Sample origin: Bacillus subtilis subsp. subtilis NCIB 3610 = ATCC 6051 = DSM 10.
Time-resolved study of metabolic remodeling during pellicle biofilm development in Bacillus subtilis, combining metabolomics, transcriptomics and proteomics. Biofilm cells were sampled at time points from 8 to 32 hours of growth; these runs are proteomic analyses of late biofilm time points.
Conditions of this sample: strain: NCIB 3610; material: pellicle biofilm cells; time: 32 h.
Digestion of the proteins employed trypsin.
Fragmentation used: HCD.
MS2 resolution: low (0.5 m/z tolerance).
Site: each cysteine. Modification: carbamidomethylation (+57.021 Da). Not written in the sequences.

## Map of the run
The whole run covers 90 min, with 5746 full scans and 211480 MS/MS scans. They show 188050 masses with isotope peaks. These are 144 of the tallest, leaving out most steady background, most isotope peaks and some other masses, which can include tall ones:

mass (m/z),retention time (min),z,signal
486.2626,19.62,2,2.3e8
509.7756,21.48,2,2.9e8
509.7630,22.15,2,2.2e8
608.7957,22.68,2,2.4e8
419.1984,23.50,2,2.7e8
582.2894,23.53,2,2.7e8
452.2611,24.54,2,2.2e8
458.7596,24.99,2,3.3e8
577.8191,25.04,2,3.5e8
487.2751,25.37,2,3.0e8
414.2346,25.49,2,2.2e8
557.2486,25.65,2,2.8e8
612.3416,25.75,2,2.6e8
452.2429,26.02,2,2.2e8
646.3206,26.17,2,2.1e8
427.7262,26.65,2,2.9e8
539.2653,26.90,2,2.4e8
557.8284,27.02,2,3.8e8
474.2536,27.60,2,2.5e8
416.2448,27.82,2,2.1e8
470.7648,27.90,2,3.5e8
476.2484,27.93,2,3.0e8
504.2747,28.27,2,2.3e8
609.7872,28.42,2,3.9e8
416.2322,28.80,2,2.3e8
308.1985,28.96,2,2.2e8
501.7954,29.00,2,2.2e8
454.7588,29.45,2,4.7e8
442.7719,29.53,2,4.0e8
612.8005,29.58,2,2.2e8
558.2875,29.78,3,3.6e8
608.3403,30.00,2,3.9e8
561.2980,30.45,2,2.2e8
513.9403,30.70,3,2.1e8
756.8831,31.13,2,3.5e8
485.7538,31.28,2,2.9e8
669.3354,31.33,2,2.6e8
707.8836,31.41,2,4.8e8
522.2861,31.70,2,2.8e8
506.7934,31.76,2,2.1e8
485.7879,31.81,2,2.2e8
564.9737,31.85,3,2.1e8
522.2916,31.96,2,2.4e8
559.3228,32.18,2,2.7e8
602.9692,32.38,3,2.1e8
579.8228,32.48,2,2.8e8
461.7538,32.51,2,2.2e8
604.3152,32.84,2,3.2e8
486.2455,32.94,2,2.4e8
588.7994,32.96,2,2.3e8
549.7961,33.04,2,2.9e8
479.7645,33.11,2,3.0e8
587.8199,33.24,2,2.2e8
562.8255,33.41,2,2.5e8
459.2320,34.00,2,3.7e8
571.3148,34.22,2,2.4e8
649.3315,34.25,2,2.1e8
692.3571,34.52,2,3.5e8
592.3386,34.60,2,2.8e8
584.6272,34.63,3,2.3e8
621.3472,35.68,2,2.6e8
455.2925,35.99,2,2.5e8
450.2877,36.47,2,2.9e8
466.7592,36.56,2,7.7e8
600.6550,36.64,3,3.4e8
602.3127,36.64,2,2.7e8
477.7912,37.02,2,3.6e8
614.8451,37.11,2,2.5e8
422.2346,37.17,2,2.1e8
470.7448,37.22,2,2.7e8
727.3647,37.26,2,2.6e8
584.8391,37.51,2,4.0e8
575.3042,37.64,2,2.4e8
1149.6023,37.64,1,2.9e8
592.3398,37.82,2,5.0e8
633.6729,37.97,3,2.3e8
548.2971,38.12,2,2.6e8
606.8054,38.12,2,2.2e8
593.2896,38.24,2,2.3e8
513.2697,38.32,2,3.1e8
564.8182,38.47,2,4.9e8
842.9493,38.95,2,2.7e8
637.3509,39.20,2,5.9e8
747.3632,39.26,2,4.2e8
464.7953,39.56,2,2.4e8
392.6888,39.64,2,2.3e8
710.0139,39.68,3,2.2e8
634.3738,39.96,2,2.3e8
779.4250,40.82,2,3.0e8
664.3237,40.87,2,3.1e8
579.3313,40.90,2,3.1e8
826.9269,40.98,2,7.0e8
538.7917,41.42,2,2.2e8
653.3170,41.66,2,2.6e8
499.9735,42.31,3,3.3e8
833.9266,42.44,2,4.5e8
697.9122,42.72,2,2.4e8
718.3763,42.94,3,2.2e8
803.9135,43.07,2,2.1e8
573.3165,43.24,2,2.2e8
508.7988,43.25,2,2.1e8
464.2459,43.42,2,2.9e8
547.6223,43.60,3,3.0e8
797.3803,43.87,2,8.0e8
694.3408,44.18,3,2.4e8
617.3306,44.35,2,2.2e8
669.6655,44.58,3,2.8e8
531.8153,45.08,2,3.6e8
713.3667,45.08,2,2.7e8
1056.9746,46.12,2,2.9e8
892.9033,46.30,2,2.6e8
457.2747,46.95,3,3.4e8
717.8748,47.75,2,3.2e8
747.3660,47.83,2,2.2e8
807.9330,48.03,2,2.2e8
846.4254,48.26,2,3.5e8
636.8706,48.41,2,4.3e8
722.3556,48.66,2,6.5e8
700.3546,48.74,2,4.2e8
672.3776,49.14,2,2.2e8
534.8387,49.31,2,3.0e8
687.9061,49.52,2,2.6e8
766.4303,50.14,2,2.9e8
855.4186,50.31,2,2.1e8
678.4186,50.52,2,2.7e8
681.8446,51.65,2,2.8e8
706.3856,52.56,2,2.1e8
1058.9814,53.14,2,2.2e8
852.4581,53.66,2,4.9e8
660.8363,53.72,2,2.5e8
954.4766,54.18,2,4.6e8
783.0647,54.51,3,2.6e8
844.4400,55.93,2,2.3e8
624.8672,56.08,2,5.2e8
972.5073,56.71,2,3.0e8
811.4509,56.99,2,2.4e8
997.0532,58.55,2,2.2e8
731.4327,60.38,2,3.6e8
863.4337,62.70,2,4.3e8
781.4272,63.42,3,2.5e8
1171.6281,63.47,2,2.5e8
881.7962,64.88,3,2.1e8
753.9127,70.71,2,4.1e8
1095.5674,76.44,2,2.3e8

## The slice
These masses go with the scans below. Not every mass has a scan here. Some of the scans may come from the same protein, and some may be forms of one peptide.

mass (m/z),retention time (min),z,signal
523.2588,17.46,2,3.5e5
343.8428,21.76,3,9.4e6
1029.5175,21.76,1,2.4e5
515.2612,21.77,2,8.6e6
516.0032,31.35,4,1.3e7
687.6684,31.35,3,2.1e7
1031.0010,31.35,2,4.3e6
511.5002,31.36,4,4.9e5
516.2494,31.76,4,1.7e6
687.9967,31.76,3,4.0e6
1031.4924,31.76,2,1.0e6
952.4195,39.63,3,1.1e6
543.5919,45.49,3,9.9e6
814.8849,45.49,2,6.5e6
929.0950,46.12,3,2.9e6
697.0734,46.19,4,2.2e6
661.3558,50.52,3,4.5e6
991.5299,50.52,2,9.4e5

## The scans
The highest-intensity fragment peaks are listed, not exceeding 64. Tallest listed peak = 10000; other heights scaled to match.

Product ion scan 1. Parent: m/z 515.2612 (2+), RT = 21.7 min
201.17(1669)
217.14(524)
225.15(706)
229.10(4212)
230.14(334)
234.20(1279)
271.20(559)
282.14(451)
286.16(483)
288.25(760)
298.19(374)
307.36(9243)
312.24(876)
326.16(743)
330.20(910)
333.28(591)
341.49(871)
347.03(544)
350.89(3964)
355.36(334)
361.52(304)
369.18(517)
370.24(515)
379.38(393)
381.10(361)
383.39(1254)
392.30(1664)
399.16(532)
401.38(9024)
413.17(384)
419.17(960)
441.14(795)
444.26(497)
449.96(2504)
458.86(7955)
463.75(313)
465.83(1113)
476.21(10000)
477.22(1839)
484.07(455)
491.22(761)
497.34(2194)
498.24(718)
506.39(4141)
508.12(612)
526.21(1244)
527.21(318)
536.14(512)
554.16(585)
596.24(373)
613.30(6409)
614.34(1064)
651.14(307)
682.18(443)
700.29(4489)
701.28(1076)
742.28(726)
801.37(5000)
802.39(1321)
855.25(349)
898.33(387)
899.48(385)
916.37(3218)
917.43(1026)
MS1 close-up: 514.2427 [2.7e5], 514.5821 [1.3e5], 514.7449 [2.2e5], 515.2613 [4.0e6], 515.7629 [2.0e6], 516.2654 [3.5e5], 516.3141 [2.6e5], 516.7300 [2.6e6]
Best candidate: LDTSHGMIR
Probability correct: 0.99
Other possibilities: -
From: Peptide methionine sulfoxide reductase MsrB (msrB, P54155)
Peak assignments:
- 201.17: a_2+
- 229.10: b_2+
- 271.20: y_2-NH3+
- 288.25: y_2+
- 307.36: y_5++
- 312.24: b_3-H2O+
- 330.20: b_3+
- 350.89: y_6++
- 392.30: y_7-H2O++
- 399.16: b_4-H2O+
- 401.38: y_7++
- 419.17: y_3+
- 458.86: y_8++
- 476.21: y_4+
- 477.22: y_4+ M+1
- 506.39: p-H2O++
- 526.21: a_5+
- 536.14: b_5-H2O+
- 554.16: b_5+
- 596.24: y_5-NH3+
- 613.30: y_5+
- 614.34: y_5+ M+1
- 700.29: y_6+
- 701.28: y_6+ M+1
- 742.28: b_7+
- 801.37: y_7+
- 802.39: y_7+ M+1
- 898.33: y_8-H2O+
- 916.37: y_8+
- 917.43: y_8+ M+1

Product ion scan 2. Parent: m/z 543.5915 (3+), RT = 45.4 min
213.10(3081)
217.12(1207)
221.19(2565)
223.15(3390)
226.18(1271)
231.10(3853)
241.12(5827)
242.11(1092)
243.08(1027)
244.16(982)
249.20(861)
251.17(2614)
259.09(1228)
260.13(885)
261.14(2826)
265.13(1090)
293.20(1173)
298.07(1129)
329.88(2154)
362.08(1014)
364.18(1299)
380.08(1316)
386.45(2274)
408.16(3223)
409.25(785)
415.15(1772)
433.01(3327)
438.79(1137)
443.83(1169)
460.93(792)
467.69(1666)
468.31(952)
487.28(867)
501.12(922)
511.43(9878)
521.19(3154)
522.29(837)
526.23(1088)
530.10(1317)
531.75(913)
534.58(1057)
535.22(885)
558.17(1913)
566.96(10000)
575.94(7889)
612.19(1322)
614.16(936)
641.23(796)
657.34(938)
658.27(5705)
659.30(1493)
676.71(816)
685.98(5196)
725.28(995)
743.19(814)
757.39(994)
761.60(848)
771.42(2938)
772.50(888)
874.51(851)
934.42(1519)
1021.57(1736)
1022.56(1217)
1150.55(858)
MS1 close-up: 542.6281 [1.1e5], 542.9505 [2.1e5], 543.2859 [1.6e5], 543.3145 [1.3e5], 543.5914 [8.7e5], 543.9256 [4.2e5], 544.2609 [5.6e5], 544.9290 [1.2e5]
Best candidate: EEGYESYLHLFNK
Probability correct: 0.99
Other possibilities: -
From: Peptide methionine sulfoxide reductase MsrB (msrB, P54155)
Peak assignments:
- 231.10: a_2+
- 241.12: b_2-H2O+
- 259.09: b_2+
- 261.14: y_2+
- 298.07: b_3-H2O+
- 329.88: y_5++
- 386.45: y_6++
- 408.16: y_3+
- 409.25: y_3+ M+1
- 438.79: y_10+++
- 467.69: y_7++
- 511.43: y_8++
- 521.19: y_4+
- 522.29: y_4+ M+1
- 575.94: y_9++
- 641.23: y_5-NH3+
- 657.34: y_10++
- 658.27: y_5+
- 659.30: y_5+ M+1
- 685.98: y_11++
- 771.42: y_6+
- 772.50: y_6+ M+1
- 934.42: y_7+
- 1021.57: y_8+
- 1022.56: y_8+ M+1
- 1150.55: y_9+

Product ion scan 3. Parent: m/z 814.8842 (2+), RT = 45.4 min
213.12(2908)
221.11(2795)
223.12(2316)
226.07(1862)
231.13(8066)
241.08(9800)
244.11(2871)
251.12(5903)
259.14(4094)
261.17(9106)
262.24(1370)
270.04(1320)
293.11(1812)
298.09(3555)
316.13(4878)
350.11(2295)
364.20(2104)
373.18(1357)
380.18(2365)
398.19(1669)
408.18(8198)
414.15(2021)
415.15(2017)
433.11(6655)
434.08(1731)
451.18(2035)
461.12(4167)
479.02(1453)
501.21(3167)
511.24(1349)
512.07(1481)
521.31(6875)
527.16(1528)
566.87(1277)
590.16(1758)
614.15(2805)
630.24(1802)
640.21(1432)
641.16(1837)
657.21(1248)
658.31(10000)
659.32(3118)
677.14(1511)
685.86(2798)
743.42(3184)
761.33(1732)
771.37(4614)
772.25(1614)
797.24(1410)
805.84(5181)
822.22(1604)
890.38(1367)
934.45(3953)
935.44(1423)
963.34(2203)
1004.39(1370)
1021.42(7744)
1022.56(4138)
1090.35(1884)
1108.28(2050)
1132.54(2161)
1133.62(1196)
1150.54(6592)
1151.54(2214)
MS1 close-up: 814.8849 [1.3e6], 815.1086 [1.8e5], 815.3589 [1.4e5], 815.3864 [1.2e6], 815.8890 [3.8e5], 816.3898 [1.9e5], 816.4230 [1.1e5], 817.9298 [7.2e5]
The same neutral mass as scan 2, in a different charge state and at about the same time. Shared peaks include scan 2's y_4+, y_5+, y_6+, y_7+, y_8+, y_8++, y_9+ and y_11++.
Best candidate: EEGYESYLHLFNK
Probability correct: 0.99
Other possibilities: -
From: Peptide methionine sulfoxide reductase MsrB (msrB, P54155)
Peak assignments:
- 231.13: a_2+
- 241.08: b_2-H2O+
- 244.11: y_2-NH3+
- 259.14: b_2+
- 261.17: y_2+
- 298.09: b_3-H2O+
- 316.13: b_3+
- 408.18: y_3+
- 451.18: a_4+
- 461.12: b_4-H2O+
- 479.02: b_4+
- 511.24: y_8++
- 521.31: y_4+
- 590.16: b_5-H2O+
- 658.31: y_5+
- 659.32: y_5+ M+1
- 685.86: y_11++
- 771.37: y_6+
- 772.25: y_6+ M+1
- 805.84: p-H2O++
- 934.45: y_7+
- 935.44: y_7+ M+1
- 1021.42: y_8+
- 1022.56: y_8+ M+1
- 1090.35: b_9-H2O+
- 1108.28: b_9+
- 1132.54: y_9-H2O+
- 1133.62: y_9-H2O+ M+1
- 1150.54: y_9+
- 1151.54: y_9+ M+1

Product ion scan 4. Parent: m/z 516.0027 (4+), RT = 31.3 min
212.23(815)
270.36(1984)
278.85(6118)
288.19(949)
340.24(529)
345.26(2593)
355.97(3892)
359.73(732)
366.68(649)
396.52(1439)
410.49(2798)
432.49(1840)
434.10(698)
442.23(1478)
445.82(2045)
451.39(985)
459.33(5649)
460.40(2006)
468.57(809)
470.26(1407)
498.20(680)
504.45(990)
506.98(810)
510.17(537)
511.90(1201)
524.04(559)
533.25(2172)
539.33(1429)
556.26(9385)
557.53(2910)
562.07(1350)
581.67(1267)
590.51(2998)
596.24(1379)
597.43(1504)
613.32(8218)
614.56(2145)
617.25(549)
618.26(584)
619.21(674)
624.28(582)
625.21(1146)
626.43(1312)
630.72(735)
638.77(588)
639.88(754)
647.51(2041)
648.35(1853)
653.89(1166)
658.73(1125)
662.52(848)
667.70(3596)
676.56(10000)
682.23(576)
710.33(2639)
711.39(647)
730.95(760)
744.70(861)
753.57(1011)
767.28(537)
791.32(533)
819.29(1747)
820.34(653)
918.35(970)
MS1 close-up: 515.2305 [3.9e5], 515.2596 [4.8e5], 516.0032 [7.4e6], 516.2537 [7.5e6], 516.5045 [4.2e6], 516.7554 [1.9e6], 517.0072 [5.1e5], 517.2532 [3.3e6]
Best candidate: TADSHLGHVFNDGPGPNGLR
Probability correct: 0.99
Other possibilities: -
From: Peptide methionine sulfoxide reductase MsrB (msrB, P54155)
Peak assignments:
- 278.85: y_5++
- 288.19: y_2+
- 345.26: y_3+
- 355.97: b_10+++ or y_7++
- 459.33: y_4+
- 460.40: y_4+ M+1
- 533.25: b_10++
- 556.26: y_5+
- 590.51: b_11++
- 596.24: y_6-NH3+
- 613.32: y_6+
- 625.21: b_6+
- 638.77: b_12-H2O++
- 676.56: b_13++
- 682.23: b_7+
- 710.33: y_7+
- 711.39: y_7+ M+1
- 753.57: b_15++
- 791.32: a_8+
- 819.29: b_8+
- 820.34: b_8+ M+1
- 918.35: b_9+

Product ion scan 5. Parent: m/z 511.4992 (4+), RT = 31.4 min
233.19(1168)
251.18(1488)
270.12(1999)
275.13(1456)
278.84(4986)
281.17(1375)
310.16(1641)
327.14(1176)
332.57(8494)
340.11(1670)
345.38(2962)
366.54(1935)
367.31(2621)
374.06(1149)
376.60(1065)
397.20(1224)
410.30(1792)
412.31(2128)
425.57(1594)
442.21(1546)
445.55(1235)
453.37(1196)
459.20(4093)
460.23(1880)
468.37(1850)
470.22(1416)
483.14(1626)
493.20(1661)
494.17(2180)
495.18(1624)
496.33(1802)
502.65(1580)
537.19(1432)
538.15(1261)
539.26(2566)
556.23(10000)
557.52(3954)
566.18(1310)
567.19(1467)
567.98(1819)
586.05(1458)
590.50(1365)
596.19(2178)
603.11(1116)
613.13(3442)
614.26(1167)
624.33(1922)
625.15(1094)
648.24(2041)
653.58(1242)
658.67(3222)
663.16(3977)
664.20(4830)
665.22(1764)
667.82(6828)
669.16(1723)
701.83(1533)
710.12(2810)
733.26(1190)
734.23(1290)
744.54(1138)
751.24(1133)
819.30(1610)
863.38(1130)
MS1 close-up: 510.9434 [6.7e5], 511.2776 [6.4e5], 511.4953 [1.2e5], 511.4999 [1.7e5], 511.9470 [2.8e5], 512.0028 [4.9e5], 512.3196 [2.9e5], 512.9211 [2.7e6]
Against scan 4, this peptide measures about 18.01 Da lighter. Shared peaks include that scan's b_8+, b_11++, y_4+, y_5+ and y_5++. Moved by the same mass, divided by the ion's charge: scan 4's b_15++ to 744.54.
Best candidate: TADSHLGHVFND(-18.01)GPGPNGLR
Probability correct: 0.70
Other possibilities: T(-18.01)ADSHLGHVFNDGPGPNGLR (prob. 0.05)
The site of the modification is ambiguous.
From: Peptide methionine sulfoxide reductase MsrB (msrB, P54155), if the peptide is right
Peak assignments for the first candidate:
- 270.12: y_2-H2O+ or b_3-H2O+
- 278.84: y_5++
- 327.14: y_3-H2O+
- 410.30: b_8++
- 459.20: y_4+
- 494.17: b_5-H2O+
- 556.23: y_5+
- 590.50: b_11++
- 613.13: y_6+ or y_12++
- 664.20: b_7-H2O+
- 665.22: b_7-H2O+ M+1
- 710.12: y_14++ or y_7+
- 744.54: b_15++
- 819.30: b_8+

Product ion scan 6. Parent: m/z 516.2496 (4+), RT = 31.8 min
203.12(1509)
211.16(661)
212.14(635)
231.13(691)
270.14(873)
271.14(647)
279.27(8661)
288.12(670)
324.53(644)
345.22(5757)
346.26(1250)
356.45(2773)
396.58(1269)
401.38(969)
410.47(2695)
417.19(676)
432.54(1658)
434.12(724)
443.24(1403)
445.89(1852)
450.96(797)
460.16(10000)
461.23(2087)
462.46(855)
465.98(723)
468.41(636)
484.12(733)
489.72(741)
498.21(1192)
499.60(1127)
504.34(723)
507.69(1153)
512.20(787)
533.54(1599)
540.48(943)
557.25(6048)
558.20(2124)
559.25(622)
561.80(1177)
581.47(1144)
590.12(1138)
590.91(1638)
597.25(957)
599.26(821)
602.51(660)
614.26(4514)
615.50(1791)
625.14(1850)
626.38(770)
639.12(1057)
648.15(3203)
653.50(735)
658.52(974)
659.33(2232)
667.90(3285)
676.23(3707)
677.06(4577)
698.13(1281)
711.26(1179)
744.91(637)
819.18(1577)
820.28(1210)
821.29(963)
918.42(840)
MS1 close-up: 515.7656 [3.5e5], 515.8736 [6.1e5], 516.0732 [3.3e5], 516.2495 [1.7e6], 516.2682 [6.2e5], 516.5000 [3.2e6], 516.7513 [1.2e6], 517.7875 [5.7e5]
Against scan 4, the neutral mass is about 0.99 Da heavier. Recurring here: that scan's b_6+, b_8+, b_9+, b_10++, b_11++, b_13++, y_3+ and y_5++.
Best candidate: TADSHLGHVFNDGPGPN(+0.98)GLR
Probability correct: 0.95
Other possibilities: -
From: Peptide methionine sulfoxide reductase MsrB (msrB, P54155)
Peak assignments:
- 270.14: y_2-H2O+ or b_3-H2O+
- 279.27: y_5++
- 345.22: y_3+
- 460.16: y_4+
- 461.23: y_4+ M+1
- 484.12: a_5+
- 512.20: b_5+
- 533.54: b_10++
- 557.25: y_5+
- 558.20: y_5+ M+1
- 590.12: b_11++
- 597.25: y_6-NH3+ or a_6+
- 614.26: y_6+
- 625.14: b_6+
- 648.15: b_12++
- 676.23: b_13++
- 711.26: y_7+
- 819.18: b_8+
- 918.42: b_9+

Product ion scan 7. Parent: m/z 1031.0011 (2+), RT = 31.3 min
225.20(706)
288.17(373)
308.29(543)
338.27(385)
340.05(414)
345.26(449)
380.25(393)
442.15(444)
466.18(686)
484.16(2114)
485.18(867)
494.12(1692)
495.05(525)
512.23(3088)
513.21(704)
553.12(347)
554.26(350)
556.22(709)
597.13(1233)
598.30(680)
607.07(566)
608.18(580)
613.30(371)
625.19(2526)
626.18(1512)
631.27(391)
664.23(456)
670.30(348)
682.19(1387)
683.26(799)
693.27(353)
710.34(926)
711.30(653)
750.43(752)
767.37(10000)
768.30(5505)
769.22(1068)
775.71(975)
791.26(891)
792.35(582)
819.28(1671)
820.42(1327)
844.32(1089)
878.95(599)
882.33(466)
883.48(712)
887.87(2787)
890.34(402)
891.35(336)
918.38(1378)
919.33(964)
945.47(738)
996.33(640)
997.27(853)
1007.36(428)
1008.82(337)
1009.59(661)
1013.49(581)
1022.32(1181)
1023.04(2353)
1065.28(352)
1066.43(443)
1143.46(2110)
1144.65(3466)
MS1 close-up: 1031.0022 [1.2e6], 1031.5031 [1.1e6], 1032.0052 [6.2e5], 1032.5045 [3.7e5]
The same neutral mass as scan 4, in a different charge state and at about the same time. Recurring here: that scan's b_7+, b_8+, b_9+, y_2+, y_3+, y_5+, y_6+ and y_7+.
Best candidate: TADSHLGHVFNDGPGPNGLR
Probability correct: 0.99
Other possibilities: -
From: Peptide methionine sulfoxide reductase MsrB (msrB, P54155)
Peak assignments:
- 288.17: y_2+
- 345.26: y_3+
- 442.15: y_4-NH3+
- 484.16: a_5+
- 494.12: b_5-H2O+
- 495.05: b_5-H2O+ M+1
- 512.23: b_5+
- 513.21: b_5+ M+1
- 556.22: y_5+
- 613.30: y_6+
- 625.19: b_6+
- 664.23: b_7-H2O+
- 682.19: b_7+
- 683.26: b_7+ M+1
- 693.27: y_7-NH3+
- 710.34: y_7+
- 767.37: y_8+
- 768.30: y_8+ M+1
- 791.26: a_8+
- 819.28: b_8+
- 844.32: y_16++
- 882.33: y_9+
- 887.87: y_17++ or b_18++
- 890.34: a_9+
- 918.38: b_9+
- 919.33: b_9+ M+1
- 996.33: y_10+
- 1143.46: y_11+

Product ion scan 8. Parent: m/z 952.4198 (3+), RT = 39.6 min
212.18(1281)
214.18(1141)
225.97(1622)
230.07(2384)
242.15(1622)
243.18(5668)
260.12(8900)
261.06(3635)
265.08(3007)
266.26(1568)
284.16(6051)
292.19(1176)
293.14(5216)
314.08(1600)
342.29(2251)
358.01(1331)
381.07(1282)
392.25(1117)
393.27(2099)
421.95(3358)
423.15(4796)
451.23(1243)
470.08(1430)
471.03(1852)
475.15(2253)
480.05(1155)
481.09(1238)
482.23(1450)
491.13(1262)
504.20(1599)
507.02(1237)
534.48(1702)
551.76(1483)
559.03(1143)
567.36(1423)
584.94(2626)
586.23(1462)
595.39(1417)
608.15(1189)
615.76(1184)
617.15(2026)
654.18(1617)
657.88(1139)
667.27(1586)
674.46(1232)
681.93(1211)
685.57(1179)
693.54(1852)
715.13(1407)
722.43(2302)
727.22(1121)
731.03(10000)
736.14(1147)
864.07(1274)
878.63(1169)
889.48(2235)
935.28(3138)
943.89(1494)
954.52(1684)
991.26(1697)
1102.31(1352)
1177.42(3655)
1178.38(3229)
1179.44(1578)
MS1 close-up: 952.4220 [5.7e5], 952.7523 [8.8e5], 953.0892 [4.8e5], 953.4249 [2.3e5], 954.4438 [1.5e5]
Best candidate: MQYEVTQNNGTEPPFQNEYWDHK
Probability correct: 0.90
Other possibilities: -
From: Peptide methionine sulfoxide reductase MsrB (msrB, P54155)
Peak assignments:
- 260.12: b_2+
- 284.16: y_2+
- 293.14: y_4++
- 423.15: b_3+
- 731.03: y_11++
- 991.26: y_7+

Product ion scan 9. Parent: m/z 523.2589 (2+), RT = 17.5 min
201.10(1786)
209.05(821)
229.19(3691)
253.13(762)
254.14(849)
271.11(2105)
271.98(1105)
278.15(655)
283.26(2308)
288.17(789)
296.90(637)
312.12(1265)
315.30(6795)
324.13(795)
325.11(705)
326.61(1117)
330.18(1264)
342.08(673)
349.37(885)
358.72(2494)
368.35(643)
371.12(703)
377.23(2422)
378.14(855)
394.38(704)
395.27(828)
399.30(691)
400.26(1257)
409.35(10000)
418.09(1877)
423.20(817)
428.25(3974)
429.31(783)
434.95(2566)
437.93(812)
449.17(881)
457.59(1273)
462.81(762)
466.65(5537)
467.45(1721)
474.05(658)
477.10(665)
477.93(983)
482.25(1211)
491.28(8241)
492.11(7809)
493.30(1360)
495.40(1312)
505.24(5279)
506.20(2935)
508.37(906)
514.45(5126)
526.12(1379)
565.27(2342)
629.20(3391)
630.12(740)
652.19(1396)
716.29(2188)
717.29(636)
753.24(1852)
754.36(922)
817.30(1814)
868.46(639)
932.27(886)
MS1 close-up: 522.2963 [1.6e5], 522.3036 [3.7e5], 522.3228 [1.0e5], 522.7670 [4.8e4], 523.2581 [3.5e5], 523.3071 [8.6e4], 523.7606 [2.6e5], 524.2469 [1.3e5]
Relative to scan 1, the neutral mass is about 16.00 Da heavier. Recurring here: scan 1's b_2+, b_3+ and y_2+. Shifted by that mass, divided by the ion's charge: that scan's y_5+ to 629.20, y_5++ to 315.30, y_6+ to 716.29, y_6++ to 358.72, y_7+ to 817.30.
Best candidate: LDTSHGM(+15.99)IR
Probability correct: 0.99
Other possibilities: -
From: Peptide methionine sulfoxide reductase MsrB (msrB, P54155)
Peak assignments:
- 201.10: a_2+
- 229.19: b_2+
- 271.11: y_2-NH3+
- 288.17: y_2+
- 312.12: b_3-H2O+
- 315.30: y_5++
- 330.18: b_3+
- 358.72: y_6++
- 409.35: y_7++
- 418.09: y_3-NH3+
- 466.65: y_8++
- 514.45: p-H2O++
- 526.12: a_5+
- 629.20: y_5+
- 630.12: y_5+ M+1
- 716.29: y_6+
- 717.29: y_6+ M+1
- 817.30: y_7+
- 932.27: y_8+

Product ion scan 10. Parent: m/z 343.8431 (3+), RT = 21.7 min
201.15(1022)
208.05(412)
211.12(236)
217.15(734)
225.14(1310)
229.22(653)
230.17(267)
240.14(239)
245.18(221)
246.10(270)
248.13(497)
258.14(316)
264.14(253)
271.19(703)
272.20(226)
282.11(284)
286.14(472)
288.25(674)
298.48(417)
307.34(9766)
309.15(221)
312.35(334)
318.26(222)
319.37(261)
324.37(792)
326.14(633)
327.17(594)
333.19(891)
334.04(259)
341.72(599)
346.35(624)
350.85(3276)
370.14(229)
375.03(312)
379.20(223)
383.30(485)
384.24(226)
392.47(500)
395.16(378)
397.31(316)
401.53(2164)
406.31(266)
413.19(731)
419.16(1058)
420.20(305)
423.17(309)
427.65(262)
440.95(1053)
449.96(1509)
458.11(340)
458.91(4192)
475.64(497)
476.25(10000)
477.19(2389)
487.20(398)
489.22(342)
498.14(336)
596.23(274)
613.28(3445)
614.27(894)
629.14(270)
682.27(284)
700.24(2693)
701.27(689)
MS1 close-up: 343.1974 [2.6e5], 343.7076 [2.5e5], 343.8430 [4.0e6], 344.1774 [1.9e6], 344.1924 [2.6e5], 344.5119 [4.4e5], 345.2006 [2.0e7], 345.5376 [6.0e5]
The same neutral mass as scan 1, in a different charge state and at about the same time. Shared peaks include scan 1's y_3+, y_4+, y_5+, y_5++, y_6+, y_6++, y_7++ and y_8++.
Best candidate: LDTSHGMIR
Probability correct: 0.99
Other possibilities: -
From: Peptide methionine sulfoxide reductase MsrB (msrB, P54155)
Peak assignments:
- 201.15: a_2+
- 229.22: b_2+
- 288.25: y_2+
- 307.34: y_5++
- 350.85: y_6++
- 401.53: y_7++
- 419.16: y_3+
- 420.20: y_3+ M+1
- 449.96: y_8-H2O++
- 458.91: y_8++
- 476.25: y_4+
- 477.19: y_4+ M+1
- 613.28: y_5+
- 614.27: y_5+ M+1
- 700.24: y_6+
- 701.27: y_6+ M+1

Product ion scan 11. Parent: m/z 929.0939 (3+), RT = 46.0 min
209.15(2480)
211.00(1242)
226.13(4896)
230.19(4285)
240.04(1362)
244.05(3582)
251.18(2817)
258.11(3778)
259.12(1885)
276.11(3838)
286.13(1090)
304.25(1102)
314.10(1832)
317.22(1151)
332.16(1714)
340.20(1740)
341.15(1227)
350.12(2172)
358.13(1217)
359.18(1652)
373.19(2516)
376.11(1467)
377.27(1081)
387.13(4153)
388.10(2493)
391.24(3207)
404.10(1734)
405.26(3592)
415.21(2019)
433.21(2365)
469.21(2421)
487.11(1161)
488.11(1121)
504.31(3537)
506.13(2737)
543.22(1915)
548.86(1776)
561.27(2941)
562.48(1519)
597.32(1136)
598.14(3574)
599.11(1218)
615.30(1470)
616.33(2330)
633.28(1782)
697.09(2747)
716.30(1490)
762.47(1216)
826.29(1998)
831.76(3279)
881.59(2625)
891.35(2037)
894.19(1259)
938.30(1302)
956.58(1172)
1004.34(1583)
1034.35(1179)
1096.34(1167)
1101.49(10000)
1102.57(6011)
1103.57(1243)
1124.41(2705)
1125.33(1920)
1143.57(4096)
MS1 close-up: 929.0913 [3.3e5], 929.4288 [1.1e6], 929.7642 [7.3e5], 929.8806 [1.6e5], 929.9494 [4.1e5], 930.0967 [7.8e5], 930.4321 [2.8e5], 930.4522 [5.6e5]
Best candidate: DKFDSQCGWPSFTKPIEEEVEEK
Probability correct: 0.99
Other possibilities: -
From: Peptide methionine sulfoxide reductase MsrB (msrB, P54155)
Peak assignments:
- 226.13: b_2-H2O+
- 244.05: b_2+
- 276.11: y_2+
- 317.22: y_5++
- 373.19: b_3-H2O+
- 391.24: b_3+
- 405.26: y_3+
- 504.31: y_4+
- 506.13: b_4+
- 615.30: y_5-H2O+ or y_10++
- 633.28: y_5+
- 762.47: y_6+
- 831.76: y_14++
- 891.35: y_7+
- 938.30: b_8+
- 1004.34: y_8+
- 1101.49: y_9+
- 1102.57: y_9+ M+1
- 1124.41: b_9+
- 1125.33: b_9+ M+1

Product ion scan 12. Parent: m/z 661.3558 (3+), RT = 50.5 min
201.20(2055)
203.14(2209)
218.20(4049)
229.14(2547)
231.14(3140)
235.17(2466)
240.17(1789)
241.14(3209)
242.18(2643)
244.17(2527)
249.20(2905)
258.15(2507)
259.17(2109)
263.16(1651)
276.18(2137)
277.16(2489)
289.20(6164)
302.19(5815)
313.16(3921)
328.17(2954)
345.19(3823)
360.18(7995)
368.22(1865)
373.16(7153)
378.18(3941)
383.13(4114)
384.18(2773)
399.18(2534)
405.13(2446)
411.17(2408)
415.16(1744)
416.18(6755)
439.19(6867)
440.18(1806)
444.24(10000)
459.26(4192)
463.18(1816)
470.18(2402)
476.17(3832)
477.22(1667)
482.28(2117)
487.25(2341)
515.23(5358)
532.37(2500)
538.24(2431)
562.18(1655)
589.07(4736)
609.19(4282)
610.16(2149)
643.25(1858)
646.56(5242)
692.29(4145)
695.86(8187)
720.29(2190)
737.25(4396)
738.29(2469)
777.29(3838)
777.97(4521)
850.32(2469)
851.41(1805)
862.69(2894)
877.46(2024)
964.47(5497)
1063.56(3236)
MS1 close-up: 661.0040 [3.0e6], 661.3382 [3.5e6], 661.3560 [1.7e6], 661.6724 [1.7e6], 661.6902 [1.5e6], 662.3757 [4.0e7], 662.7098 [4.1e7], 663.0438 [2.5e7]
Best candidate: EEGLYVDIVSGKPLFTSK
Probability correct: 0.99
Other possibilities: -
From: Peptide methionine sulfoxide reductase MsrB (msrB, P54155)
Peak assignments:
- 231.14: a_2+
- 411.17: b_4-H2O+ or y_7++
- 482.28: y_4+
- 532.37: y_10++
- 589.07: y_11++
- 646.56: y_12++
- 692.29: y_6+
- 695.86: y_13++
- 777.29: y_14++
- 862.69: y_16++
- 877.46: y_8+
- 964.47: y_9+
- 1063.56: y_10+

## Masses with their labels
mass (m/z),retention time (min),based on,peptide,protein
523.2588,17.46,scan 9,LDTSHGM(+15.99)IR,msrB
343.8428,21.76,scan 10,LDTSHGMIR,msrB
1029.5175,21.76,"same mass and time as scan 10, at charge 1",LDTSHGMIR,msrB
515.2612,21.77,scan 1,LDTSHGMIR,msrB
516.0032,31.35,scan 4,TADSHLGHVFNDGPGPNGLR,msrB
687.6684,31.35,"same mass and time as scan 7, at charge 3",TADSHLGHVFNDGPGPNGLR,msrB
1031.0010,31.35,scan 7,TADSHLGHVFNDGPGPNGLR,msrB
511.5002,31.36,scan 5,TADSHLGHVFND(-18.01)GPGPNGLR (uncertain),"msrB, if the peptide is right"
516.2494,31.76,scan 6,TADSHLGHVFNDGPGPN(+0.98)GLR,msrB
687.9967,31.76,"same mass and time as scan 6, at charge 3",TADSHLGHVFNDGPGPN(+0.98)GLR,msrB
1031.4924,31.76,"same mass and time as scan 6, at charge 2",TADSHLGHVFNDGPGPN(+0.98)GLR,msrB
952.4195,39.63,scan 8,MQYEVTQNNGTEPPFQNEYWDHK,msrB
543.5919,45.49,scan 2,EEGYESYLHLFNK,msrB
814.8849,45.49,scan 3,EEGYESYLHLFNK,msrB
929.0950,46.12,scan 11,DKFDSQCGWPSFTKPIEEEVEEK,msrB
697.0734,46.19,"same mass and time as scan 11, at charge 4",DKFDSQCGWPSFTKPIEEEVEEK,msrB
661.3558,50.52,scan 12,EEGLYVDIVSGKPLFTSK,msrB
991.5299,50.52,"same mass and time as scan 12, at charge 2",EEGLYVDIVSGKPLFTSK,msrB

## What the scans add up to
- Scans 1, 2, 3, 4, 6, 7, 8, 9, 10, 11 and 12: 6 peptides of Peptide methionine sulfoxide reductase MsrB (msrB, P54155). These scans cover residues 15-87, 94-113 and 131-143 of its 143 residues. Scan 5 may belong here too.